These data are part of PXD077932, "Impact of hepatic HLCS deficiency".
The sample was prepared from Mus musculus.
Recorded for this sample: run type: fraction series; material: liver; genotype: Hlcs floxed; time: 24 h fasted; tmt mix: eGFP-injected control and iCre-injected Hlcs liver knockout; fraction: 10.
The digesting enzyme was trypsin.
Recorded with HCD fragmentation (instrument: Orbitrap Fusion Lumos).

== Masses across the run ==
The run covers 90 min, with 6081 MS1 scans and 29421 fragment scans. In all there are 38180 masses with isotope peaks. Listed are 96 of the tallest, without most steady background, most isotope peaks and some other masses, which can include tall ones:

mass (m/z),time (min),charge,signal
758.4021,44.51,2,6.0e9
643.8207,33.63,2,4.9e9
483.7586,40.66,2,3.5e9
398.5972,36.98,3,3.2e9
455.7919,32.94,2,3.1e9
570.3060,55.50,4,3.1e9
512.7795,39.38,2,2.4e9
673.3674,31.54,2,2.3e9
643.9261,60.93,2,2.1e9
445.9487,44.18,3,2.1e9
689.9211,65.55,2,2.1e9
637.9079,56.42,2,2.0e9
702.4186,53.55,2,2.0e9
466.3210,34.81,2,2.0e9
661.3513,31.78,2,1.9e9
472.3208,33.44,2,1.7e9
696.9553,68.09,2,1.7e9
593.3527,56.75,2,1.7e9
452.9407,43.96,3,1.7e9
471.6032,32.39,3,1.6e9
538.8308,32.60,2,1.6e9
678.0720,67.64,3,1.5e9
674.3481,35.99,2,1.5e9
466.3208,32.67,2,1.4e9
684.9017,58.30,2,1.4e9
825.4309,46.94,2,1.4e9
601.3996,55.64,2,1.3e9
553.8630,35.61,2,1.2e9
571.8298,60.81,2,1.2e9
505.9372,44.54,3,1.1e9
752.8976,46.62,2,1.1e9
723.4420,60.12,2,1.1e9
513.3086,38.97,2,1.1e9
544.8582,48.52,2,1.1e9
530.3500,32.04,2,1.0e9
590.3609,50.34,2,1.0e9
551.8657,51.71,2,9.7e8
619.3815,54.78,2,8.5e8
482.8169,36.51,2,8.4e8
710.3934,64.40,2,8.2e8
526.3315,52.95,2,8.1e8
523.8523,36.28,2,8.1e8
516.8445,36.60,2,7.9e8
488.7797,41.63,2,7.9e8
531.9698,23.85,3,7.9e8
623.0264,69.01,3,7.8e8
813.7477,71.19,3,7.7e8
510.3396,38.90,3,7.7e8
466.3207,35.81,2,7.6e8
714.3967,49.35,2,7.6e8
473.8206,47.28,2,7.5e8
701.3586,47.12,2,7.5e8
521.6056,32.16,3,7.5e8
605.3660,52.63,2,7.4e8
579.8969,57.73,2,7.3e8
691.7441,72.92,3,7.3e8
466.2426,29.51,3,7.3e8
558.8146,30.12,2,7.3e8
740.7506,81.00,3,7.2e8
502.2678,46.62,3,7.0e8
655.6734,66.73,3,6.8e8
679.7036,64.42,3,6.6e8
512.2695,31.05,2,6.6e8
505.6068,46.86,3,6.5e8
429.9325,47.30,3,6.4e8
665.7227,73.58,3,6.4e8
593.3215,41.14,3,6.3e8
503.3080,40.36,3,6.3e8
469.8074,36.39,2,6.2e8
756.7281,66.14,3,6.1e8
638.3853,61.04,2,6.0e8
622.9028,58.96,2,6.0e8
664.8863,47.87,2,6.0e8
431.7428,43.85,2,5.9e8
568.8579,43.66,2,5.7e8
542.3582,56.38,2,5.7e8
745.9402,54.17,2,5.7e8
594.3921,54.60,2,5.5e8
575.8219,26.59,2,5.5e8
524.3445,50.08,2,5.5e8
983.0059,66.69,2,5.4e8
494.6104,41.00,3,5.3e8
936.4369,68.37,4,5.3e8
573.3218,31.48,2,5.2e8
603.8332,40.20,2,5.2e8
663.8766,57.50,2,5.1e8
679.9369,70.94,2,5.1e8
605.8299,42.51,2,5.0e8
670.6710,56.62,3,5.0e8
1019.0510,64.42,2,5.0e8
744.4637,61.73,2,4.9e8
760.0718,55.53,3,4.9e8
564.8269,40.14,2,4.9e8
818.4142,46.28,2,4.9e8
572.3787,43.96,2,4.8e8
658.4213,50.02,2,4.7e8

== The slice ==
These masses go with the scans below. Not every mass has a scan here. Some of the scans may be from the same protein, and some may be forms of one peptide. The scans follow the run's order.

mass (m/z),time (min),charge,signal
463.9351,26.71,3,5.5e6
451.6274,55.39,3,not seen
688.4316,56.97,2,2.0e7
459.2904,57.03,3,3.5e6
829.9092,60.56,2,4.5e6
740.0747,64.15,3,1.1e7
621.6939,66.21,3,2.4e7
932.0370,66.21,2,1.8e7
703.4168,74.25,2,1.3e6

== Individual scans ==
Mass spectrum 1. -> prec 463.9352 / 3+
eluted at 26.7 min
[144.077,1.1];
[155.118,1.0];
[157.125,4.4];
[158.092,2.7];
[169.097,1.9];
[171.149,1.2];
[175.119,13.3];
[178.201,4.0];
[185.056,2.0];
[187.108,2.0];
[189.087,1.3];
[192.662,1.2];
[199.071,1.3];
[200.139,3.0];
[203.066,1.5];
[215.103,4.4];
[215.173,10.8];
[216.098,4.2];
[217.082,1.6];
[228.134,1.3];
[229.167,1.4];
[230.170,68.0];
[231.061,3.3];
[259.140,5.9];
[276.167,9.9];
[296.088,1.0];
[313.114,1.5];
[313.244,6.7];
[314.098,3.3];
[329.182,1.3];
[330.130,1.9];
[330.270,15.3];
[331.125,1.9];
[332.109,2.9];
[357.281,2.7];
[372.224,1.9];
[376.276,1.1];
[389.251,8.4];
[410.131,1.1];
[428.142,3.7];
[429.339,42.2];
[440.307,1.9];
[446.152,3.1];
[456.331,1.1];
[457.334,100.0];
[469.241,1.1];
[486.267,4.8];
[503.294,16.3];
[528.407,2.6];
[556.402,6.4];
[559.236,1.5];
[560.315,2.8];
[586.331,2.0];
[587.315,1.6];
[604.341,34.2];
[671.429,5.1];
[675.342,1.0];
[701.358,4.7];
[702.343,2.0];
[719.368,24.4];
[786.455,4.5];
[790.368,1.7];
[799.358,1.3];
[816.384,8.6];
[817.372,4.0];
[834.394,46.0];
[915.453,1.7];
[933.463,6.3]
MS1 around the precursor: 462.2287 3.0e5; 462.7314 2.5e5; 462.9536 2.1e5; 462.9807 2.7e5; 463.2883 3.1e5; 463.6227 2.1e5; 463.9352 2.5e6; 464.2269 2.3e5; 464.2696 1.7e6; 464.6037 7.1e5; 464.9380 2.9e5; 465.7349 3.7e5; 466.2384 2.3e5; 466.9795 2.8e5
Assignments: 158.092 y1-NH3; 175.119 y1; 187.108 internal VD-CO; 189.087 internal DT-CO; 199.071 internal DT-H2O; 200.139 internal NI-CO; 203.066 internal DD-CO; 215.103 internal VD; 216.098 internal TN; 217.082 internal DT; 228.134 internal NI; 230.170 whole tag; 231.061 internal DD; 259.140 y2-NH3; 276.167 y2; 313.114 internal DTN-H2O; 314.098 internal DDT-H2O; 329.182 internal TNI; 330.130 internal VDD; 330.270 a1; 331.125 internal DTN; 332.109 internal DDT; 372.224 y3-NH3; 389.251 y3; 429.339 a2; 440.307 b2-NH3; 446.152 internal DDTN; 457.334 b2; 486.267 y4-NH3; 503.294 y4; 528.407 a3; 556.402 b3; 586.331 y5-H2O; 587.315 y5-NH3; 604.341 y5; 671.429 b4; 701.358 y6-H2O; 702.343 y6-NH3; 719.368 y6; 786.455 b5; 816.384 y7-H2O; 817.372 y7-NH3; 834.394 y7; 915.453 y8-H2O; 933.463 y8
Leading candidate: K[+229.1629]VVDDTNITR (0.80); else [+229.1629]-KVVDDTNITR (0.15)
Positional isomers that this scan does not fully resolve.

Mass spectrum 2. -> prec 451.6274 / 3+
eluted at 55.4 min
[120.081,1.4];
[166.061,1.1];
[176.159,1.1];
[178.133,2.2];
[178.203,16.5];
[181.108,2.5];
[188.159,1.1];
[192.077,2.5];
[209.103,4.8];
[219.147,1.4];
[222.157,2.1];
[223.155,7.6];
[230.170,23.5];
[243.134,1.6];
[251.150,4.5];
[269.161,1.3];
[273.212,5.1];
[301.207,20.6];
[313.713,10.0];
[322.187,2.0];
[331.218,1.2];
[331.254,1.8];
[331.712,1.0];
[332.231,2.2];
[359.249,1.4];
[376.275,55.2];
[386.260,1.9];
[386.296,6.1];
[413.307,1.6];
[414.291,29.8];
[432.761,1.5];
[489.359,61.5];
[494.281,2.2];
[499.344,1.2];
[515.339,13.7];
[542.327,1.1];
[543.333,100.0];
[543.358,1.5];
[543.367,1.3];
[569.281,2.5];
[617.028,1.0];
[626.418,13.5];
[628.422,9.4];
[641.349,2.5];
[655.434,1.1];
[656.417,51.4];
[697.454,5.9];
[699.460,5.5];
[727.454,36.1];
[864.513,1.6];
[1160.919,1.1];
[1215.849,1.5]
Assignments: 181.108 internal AH-CO; 209.103 internal AH; 223.155 internal HL-CO; 230.170 whole tag; 243.134 internal LE; 251.150 internal HL; 273.212 a1; 301.207 b1; 313.713 y3^2; 322.187 internal LAH; 359.249 y1-NH3; 376.275 y1; 386.296 a2; 414.291 b2; 432.761 b6^2; 489.359 y2; 515.339 a3; 543.333 b3; 626.418 y3; 628.422 a4; 656.417 b4; 697.454 y4; 699.460 a5; 727.454 b5; 864.513 b6
Leading candidate: [+229.1629]-ALELAHLK[+229.1629] (0.99)

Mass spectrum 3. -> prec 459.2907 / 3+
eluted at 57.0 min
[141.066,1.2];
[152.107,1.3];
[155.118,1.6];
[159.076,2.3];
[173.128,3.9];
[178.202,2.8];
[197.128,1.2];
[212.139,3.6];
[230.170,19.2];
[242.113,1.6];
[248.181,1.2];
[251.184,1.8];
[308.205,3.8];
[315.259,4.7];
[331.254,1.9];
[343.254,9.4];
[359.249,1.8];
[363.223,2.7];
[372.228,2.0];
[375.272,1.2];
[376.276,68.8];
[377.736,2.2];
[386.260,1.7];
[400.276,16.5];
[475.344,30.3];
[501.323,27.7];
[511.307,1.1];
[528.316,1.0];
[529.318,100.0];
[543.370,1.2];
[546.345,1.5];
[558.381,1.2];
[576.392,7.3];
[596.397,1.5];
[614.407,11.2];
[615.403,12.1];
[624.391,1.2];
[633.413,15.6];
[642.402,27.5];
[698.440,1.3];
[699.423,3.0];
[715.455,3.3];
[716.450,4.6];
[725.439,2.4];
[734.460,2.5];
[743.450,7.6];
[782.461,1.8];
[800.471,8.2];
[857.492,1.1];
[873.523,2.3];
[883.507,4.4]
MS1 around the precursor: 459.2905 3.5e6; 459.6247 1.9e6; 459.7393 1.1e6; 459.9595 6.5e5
Assignments: 141.066 internal TG-H2O; 159.076 internal TG; 230.170 whole tag; 308.205 y4-H2O^2; 315.259 a1; 343.254 b1; 359.249 y1-NH3; 376.276 y1; 400.276 b2; 475.344 y2; 501.323 a3; 511.307 b3-H2O; 529.318 b3; 558.381 y3-H2O; 576.392 y3; 614.407 a4; 615.403 y4-H2O; 624.391 b4-H2O; 633.413 y4; 642.402 b4; 715.455 a5; 716.450 y5-H2O; 725.439 b5-H2O; 734.460 y5; 743.450 b5; 782.461 b6-H2O; 800.471 b6; 883.507 b7-H2O
Leading candidate: [+229.1629]-LGELTGTVK[+229.1629] (0.99)

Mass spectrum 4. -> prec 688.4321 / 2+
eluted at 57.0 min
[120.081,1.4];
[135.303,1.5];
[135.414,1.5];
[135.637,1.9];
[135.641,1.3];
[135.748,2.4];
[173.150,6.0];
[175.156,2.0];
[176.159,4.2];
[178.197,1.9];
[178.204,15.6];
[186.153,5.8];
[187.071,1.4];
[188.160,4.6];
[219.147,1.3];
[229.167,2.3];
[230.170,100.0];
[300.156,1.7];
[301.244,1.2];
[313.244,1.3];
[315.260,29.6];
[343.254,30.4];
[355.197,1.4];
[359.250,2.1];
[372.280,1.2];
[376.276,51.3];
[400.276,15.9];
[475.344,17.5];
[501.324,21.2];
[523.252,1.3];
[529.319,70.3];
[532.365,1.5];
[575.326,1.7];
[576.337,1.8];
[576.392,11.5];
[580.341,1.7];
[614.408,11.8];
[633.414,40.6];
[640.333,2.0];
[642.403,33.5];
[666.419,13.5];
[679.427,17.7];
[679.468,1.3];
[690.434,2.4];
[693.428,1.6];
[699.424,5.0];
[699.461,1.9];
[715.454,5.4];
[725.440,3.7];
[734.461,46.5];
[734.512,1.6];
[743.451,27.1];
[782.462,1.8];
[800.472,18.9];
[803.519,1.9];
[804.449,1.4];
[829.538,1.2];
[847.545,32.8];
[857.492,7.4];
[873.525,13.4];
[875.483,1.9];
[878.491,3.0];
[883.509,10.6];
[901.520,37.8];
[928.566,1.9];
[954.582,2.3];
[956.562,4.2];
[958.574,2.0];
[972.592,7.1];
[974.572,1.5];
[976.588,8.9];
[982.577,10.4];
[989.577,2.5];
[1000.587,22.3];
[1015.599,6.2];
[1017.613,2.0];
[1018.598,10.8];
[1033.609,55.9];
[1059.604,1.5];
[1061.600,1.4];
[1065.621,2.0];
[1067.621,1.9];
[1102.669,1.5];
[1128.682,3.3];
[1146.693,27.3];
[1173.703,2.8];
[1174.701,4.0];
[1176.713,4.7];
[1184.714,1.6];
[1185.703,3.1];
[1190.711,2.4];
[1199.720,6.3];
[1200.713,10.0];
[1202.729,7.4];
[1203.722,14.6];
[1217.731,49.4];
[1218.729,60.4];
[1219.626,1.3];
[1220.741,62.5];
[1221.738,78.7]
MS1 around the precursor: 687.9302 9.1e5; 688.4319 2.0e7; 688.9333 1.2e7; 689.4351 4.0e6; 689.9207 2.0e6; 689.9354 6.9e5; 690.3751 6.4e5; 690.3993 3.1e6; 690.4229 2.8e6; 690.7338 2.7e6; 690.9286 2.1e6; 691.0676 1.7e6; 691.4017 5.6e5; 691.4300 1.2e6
The same neutral mass as scan 3, at another charge and at about the same time. Shared peaks include that scan's b4, b5, b6, y1, y2, y3, y4 and y5.
Assignments: 187.071 internal GE; 230.170 whole tag; 300.156 internal GEL; 315.260 a1; 343.254 b1; 359.250 y1-NH3; 372.280 a2; 376.276 y1; 400.276 b2; 475.344 y2; 501.324 a3; 529.319 b3; 576.392 y3; 614.408 a4; 633.414 y4; 642.403 b4; 679.427 parent-H2O^2; 715.454 a5; 725.440 b5-H2O; 734.461 y5; 743.451 b5; 782.462 b6-H2O; 800.472 b6; 829.538 y6-H2O; 847.545 y6; 873.525 a7; 883.509 b7-H2O; 901.520 b7; 958.574 y7-H2O; 972.592 a8; 976.588 y7; 982.577 b8-H2O; 1000.587 b8; 1015.599 y8-H2O; 1033.609 y8
Leading candidate: [+229.1629]-LGELTGTVK[+229.1629] (0.99)

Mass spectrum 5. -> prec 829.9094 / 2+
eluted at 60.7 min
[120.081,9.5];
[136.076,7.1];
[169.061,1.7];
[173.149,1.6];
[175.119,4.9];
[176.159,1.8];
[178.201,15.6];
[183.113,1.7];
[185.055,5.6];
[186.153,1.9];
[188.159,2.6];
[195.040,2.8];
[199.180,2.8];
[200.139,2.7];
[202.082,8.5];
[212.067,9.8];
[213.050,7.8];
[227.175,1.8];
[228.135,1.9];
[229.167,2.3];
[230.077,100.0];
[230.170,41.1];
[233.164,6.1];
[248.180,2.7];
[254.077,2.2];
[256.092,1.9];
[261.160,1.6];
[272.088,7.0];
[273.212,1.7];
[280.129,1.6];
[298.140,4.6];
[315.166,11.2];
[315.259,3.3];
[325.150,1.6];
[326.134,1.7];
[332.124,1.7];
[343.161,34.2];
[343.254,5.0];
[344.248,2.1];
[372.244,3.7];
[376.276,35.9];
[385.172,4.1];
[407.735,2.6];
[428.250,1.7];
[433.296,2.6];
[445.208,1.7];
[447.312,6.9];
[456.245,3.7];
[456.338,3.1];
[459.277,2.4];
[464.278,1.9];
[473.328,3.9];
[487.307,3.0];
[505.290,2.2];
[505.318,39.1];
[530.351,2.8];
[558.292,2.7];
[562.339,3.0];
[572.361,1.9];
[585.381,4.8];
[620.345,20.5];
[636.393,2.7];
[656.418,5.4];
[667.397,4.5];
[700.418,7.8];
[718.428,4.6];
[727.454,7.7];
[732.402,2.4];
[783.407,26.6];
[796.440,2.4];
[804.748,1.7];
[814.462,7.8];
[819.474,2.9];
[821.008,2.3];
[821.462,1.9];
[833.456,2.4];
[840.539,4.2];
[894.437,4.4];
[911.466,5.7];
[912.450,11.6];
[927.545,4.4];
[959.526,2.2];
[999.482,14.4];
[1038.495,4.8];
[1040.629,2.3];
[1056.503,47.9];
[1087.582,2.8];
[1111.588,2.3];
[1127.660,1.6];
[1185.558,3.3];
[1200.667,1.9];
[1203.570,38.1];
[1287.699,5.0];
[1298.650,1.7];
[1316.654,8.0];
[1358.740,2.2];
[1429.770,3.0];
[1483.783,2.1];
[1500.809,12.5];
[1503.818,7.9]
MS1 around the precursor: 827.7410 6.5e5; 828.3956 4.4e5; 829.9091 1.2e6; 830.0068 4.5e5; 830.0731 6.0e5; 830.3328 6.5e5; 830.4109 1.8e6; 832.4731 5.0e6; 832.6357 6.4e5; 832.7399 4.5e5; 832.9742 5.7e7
Assignments: 120.081 immonium F; 136.076 immonium Y; 199.180 internal IL-CO; 200.139 internal NI-CO; 202.082 a2; 212.067 b2-H2O; 213.050 b2-NH3; 227.175 internal IL; 228.135 internal NI; 230.077 b2; 230.170 whole tag; 233.164 internal LF-CO; 261.160 internal LF; 315.166 a3; 325.150 b3-H2O; 326.134 b3-NH3; 343.161 b3; 376.276 y1; 428.250 a4; 456.245 b4; 487.307 y2-H2O; 505.318 y2; 620.345 y3; 783.407 y4; 894.437 y5-H2O; 912.450 y5; 999.482 y6; 1038.495 y7-H2O; 1056.503 y7; 1185.558 y8-H2O; 1203.570 y8; 1298.650 y9-H2O; 1316.654 y9
Leading candidate: DNILFGSEYDEK[+229.1629] (0.99)

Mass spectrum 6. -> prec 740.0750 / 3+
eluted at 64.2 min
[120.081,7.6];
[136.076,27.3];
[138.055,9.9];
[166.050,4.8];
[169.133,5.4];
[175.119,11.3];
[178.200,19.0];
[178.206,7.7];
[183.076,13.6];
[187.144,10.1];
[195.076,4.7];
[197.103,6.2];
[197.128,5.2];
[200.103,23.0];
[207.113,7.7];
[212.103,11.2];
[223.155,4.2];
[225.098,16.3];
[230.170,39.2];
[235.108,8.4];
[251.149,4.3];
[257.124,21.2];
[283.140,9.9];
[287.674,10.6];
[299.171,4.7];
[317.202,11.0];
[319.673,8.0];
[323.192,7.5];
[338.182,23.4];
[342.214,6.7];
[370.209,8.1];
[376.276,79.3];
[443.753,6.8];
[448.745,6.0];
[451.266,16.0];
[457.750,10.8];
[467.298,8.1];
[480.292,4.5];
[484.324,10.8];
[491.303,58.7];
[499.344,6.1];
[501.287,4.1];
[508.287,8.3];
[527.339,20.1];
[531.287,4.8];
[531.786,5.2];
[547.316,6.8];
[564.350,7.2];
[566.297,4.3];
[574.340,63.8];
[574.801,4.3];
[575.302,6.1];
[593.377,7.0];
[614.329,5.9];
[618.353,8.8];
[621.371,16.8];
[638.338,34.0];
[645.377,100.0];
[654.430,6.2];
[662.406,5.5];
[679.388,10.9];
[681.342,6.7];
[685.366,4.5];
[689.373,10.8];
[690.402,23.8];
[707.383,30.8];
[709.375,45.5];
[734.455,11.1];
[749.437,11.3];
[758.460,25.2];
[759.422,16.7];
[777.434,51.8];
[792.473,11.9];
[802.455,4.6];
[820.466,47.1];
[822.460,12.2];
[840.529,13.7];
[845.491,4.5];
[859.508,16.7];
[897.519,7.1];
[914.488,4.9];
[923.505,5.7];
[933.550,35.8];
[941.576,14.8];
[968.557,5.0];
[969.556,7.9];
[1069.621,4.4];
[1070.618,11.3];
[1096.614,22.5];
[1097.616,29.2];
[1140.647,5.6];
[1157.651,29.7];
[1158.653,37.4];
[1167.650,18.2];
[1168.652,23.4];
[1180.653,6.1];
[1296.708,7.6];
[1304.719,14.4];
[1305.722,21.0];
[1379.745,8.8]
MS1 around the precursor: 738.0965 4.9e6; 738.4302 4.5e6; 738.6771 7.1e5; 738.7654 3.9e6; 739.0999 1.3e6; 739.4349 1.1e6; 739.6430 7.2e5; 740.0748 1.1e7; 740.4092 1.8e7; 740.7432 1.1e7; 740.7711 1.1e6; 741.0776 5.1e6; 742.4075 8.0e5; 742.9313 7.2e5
Assignments: 120.081 immonium F; 136.076 immonium Y; 175.119 y1; 230.170 whole tag; 317.202 b1; 448.745 b6-H2O^2; 457.750 b6^2; 467.298 y4-NH3; 484.324 y4; 499.344 a3; 527.339 b3; 531.287 b7^2; 531.786 b7^2 isotope; 574.801 b8^2; 575.302 b8^2 isotope; 654.430 y6; 662.406 a4; 690.402 b4; 749.437 a5; 759.422 b5-H2O; 777.434 b5; 840.529 y8; 914.488 b6; 941.576 y9; 1070.618 y10; 1157.651 y11; 1158.653 y11 isotope; 1304.719 y12; 1305.722 y12 isotope
Leading candidate: [+229.1629]-SPIYSHFSETVSGLPVIR (0.99)

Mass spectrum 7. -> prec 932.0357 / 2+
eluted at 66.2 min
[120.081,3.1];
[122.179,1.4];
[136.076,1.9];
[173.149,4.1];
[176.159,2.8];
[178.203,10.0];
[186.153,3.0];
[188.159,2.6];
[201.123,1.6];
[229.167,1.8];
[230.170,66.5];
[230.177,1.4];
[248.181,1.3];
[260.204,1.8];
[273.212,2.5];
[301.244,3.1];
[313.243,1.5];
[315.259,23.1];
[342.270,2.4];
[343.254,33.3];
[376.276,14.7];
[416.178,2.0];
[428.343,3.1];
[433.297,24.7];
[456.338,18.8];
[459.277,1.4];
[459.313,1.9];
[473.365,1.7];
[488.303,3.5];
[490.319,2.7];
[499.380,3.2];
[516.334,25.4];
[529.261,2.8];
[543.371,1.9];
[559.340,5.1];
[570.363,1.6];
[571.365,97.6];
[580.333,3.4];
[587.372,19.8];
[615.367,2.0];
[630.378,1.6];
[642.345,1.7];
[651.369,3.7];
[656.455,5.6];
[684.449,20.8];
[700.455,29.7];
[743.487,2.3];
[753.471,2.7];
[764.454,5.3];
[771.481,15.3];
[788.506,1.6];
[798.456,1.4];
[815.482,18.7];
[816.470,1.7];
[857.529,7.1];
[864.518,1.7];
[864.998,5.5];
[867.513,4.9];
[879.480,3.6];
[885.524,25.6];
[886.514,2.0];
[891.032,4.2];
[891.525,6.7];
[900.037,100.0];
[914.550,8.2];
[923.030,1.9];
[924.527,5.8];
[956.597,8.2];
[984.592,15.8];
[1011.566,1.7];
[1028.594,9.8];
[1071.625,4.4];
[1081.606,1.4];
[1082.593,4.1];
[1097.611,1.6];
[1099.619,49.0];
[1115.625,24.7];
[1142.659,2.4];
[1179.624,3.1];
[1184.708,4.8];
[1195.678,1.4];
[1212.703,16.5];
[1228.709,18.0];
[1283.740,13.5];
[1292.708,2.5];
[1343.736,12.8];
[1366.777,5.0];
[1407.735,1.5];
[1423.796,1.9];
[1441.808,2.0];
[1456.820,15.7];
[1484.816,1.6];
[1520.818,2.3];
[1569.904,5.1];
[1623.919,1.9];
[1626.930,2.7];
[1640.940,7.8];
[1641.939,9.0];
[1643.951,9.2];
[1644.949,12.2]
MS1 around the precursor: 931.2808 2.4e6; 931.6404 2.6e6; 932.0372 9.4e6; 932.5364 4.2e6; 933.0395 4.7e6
Assignments: 201.123 internal IS; 230.170 whole tag; 315.259 a1; 343.254 b1; 376.276 y1; 416.178 internal SNVD; 428.343 a2; 433.297 y2; 456.338 b2; 516.334 y3-CH4SO; 543.371 a3; 571.365 b3; 580.333 y3; 587.372 y4-CH4SO; 651.369 y4; 656.455 a4; 684.449 b4; 700.455 y5-CH4SO; 743.487 a5; 753.471 b5-H2O; 764.454 y5; 771.481 b5; 815.482 y6-CH4SO; 857.529 a6; 867.513 b6-H2O; 879.480 y6; 885.524 b6; 900.037 parent-CH4SO^2; 914.550 y7-CH4SO; 923.030 parent-H2O^2; 956.597 a7; 984.592 b7; 1028.594 y8-CH4SO; 1071.625 a8; 1081.606 b8-H2O; 1082.593 b8-NH3; 1099.619 b8; 1115.625 y9-CH4SO; 1179.624 y9; 1184.708 a9; 1195.678 b9-NH3; 1212.703 b9; 1228.709 y10-CH4SO; 1283.740 b10; 1292.708 y10; 1343.736 y11-CH4SO; 1366.777 b11-CH4SO; 1407.735 y11; 1423.796 b12-CH4SO; 1456.820 y12-CH4SO; 1520.818 y12
Leading candidate: [+229.1629]-ILDISNVDLAM[+15.9949]GK[+229.1629] (0.99)

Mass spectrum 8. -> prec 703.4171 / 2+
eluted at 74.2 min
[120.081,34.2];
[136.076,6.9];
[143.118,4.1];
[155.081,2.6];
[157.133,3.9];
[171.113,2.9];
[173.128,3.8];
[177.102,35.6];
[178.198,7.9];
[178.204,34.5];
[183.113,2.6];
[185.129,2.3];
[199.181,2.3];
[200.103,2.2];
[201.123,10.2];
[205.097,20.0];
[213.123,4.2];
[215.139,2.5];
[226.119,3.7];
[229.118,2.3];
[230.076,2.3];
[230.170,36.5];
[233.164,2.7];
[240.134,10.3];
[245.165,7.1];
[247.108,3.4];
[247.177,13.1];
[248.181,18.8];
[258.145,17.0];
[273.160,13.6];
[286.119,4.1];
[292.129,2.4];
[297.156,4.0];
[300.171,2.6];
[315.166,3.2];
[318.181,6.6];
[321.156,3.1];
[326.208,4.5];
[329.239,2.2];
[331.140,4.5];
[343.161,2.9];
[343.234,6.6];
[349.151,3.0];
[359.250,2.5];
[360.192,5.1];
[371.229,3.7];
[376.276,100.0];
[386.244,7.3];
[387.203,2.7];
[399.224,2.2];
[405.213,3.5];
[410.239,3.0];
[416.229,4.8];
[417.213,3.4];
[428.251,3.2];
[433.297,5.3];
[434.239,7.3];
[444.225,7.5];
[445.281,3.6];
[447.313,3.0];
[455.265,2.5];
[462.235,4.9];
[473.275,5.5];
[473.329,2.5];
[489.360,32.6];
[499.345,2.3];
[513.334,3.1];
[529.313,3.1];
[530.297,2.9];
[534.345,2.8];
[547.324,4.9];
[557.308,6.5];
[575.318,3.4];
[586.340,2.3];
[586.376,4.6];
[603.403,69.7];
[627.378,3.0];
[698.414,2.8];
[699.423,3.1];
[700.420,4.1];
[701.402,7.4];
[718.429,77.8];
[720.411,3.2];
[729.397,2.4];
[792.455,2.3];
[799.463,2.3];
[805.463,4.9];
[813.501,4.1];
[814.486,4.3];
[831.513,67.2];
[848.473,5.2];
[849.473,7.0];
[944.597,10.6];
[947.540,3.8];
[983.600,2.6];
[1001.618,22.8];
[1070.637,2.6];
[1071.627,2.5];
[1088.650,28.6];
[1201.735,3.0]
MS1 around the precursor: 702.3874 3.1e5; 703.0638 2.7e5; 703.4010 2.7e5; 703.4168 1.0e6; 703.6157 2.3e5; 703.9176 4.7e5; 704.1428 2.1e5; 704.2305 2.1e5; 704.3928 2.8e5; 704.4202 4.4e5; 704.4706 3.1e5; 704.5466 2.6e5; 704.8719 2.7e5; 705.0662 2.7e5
Assignments: 120.081 immonium F; 143.118 internal GL-CO; 171.113 internal GL; 173.128 internal LS-CO; 177.102 a2; 183.113 internal LS-H2O; 201.123 internal LS; 205.097 b2; 229.118 internal LD; 230.076 internal DN; 230.170 whole tag; 240.134 internal LSG-H2O; 258.145 internal LSG; 300.171 b3-H2O; 318.181 b3; 343.161 internal LDN; 359.250 y1-NH3; 371.229 internal LSGL; 376.276 y1; 387.203 b4-H2O; 399.224 internal GLLD; 405.213 b4; 434.239 a5; 444.225 b5-H2O; 462.235 b5; 489.360 y2; 547.324 a6; 557.308 b6-H2O; 575.318 b6; 586.376 y3-NH3; 603.403 y3; 700.420 y4-H2O; 701.402 y4-NH3; 718.429 y4; 813.501 y5-H2O; 814.486 y5-NH3; 831.513 y5; 944.597 y6; 983.600 y7-H2O; 1001.618 y7; 1070.637 y8-H2O; 1071.627 y8-NH3; 1088.650 y8; 1201.735 y9
Leading candidate: GFLSGLLDNIK[+229.1629] (0.99)

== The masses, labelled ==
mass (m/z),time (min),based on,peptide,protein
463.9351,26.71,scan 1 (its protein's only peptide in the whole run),K[+229.1629]VVDDTNITR (site uncertain),Krt18 (or a close relative) (rests on one peptide)
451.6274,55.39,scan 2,[+229.1629]-ALELAHLK[+229.1629],Abcc2 (or a close relative)
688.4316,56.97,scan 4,[+229.1629]-LGELTGTVK[+229.1629],Timm44
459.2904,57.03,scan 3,[+229.1629]-LGELTGTVK[+229.1629],Timm44
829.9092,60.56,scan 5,DNILFGSEYDEK[+229.1629],Abcc2
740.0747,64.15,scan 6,[+229.1629]-SPIYSHFSETVSGLPVIR,Abcc2
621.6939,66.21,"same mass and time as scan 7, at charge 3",[+229.1629]-ILDISNVDLAM[+15.9949]GK[+229.1629],Timm44
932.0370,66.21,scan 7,[+229.1629]-ILDISNVDLAM[+15.9949]GK[+229.1629],Timm44
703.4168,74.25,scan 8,GFLSGLLDNIK[+229.1629],Timm44

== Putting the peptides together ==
- Scans 2, 5 and 6: 3 peptides of ATP-binding cassette sub-family C member 2 (Abcc2, Q8VI47). These scans cover residues 715-726, 1155-1172 and 1407-1414 of its 1543 residues. 1 of the peptides could also come from a close relative.
- Scans 3, 4, 7 and 8: 3 peptides of Mitochondrial import inner membrane translocase subunit TIM44 (Timm44, O35857). These scans cover residues 58-68, 122-130 and 369-381 of its 452 residues.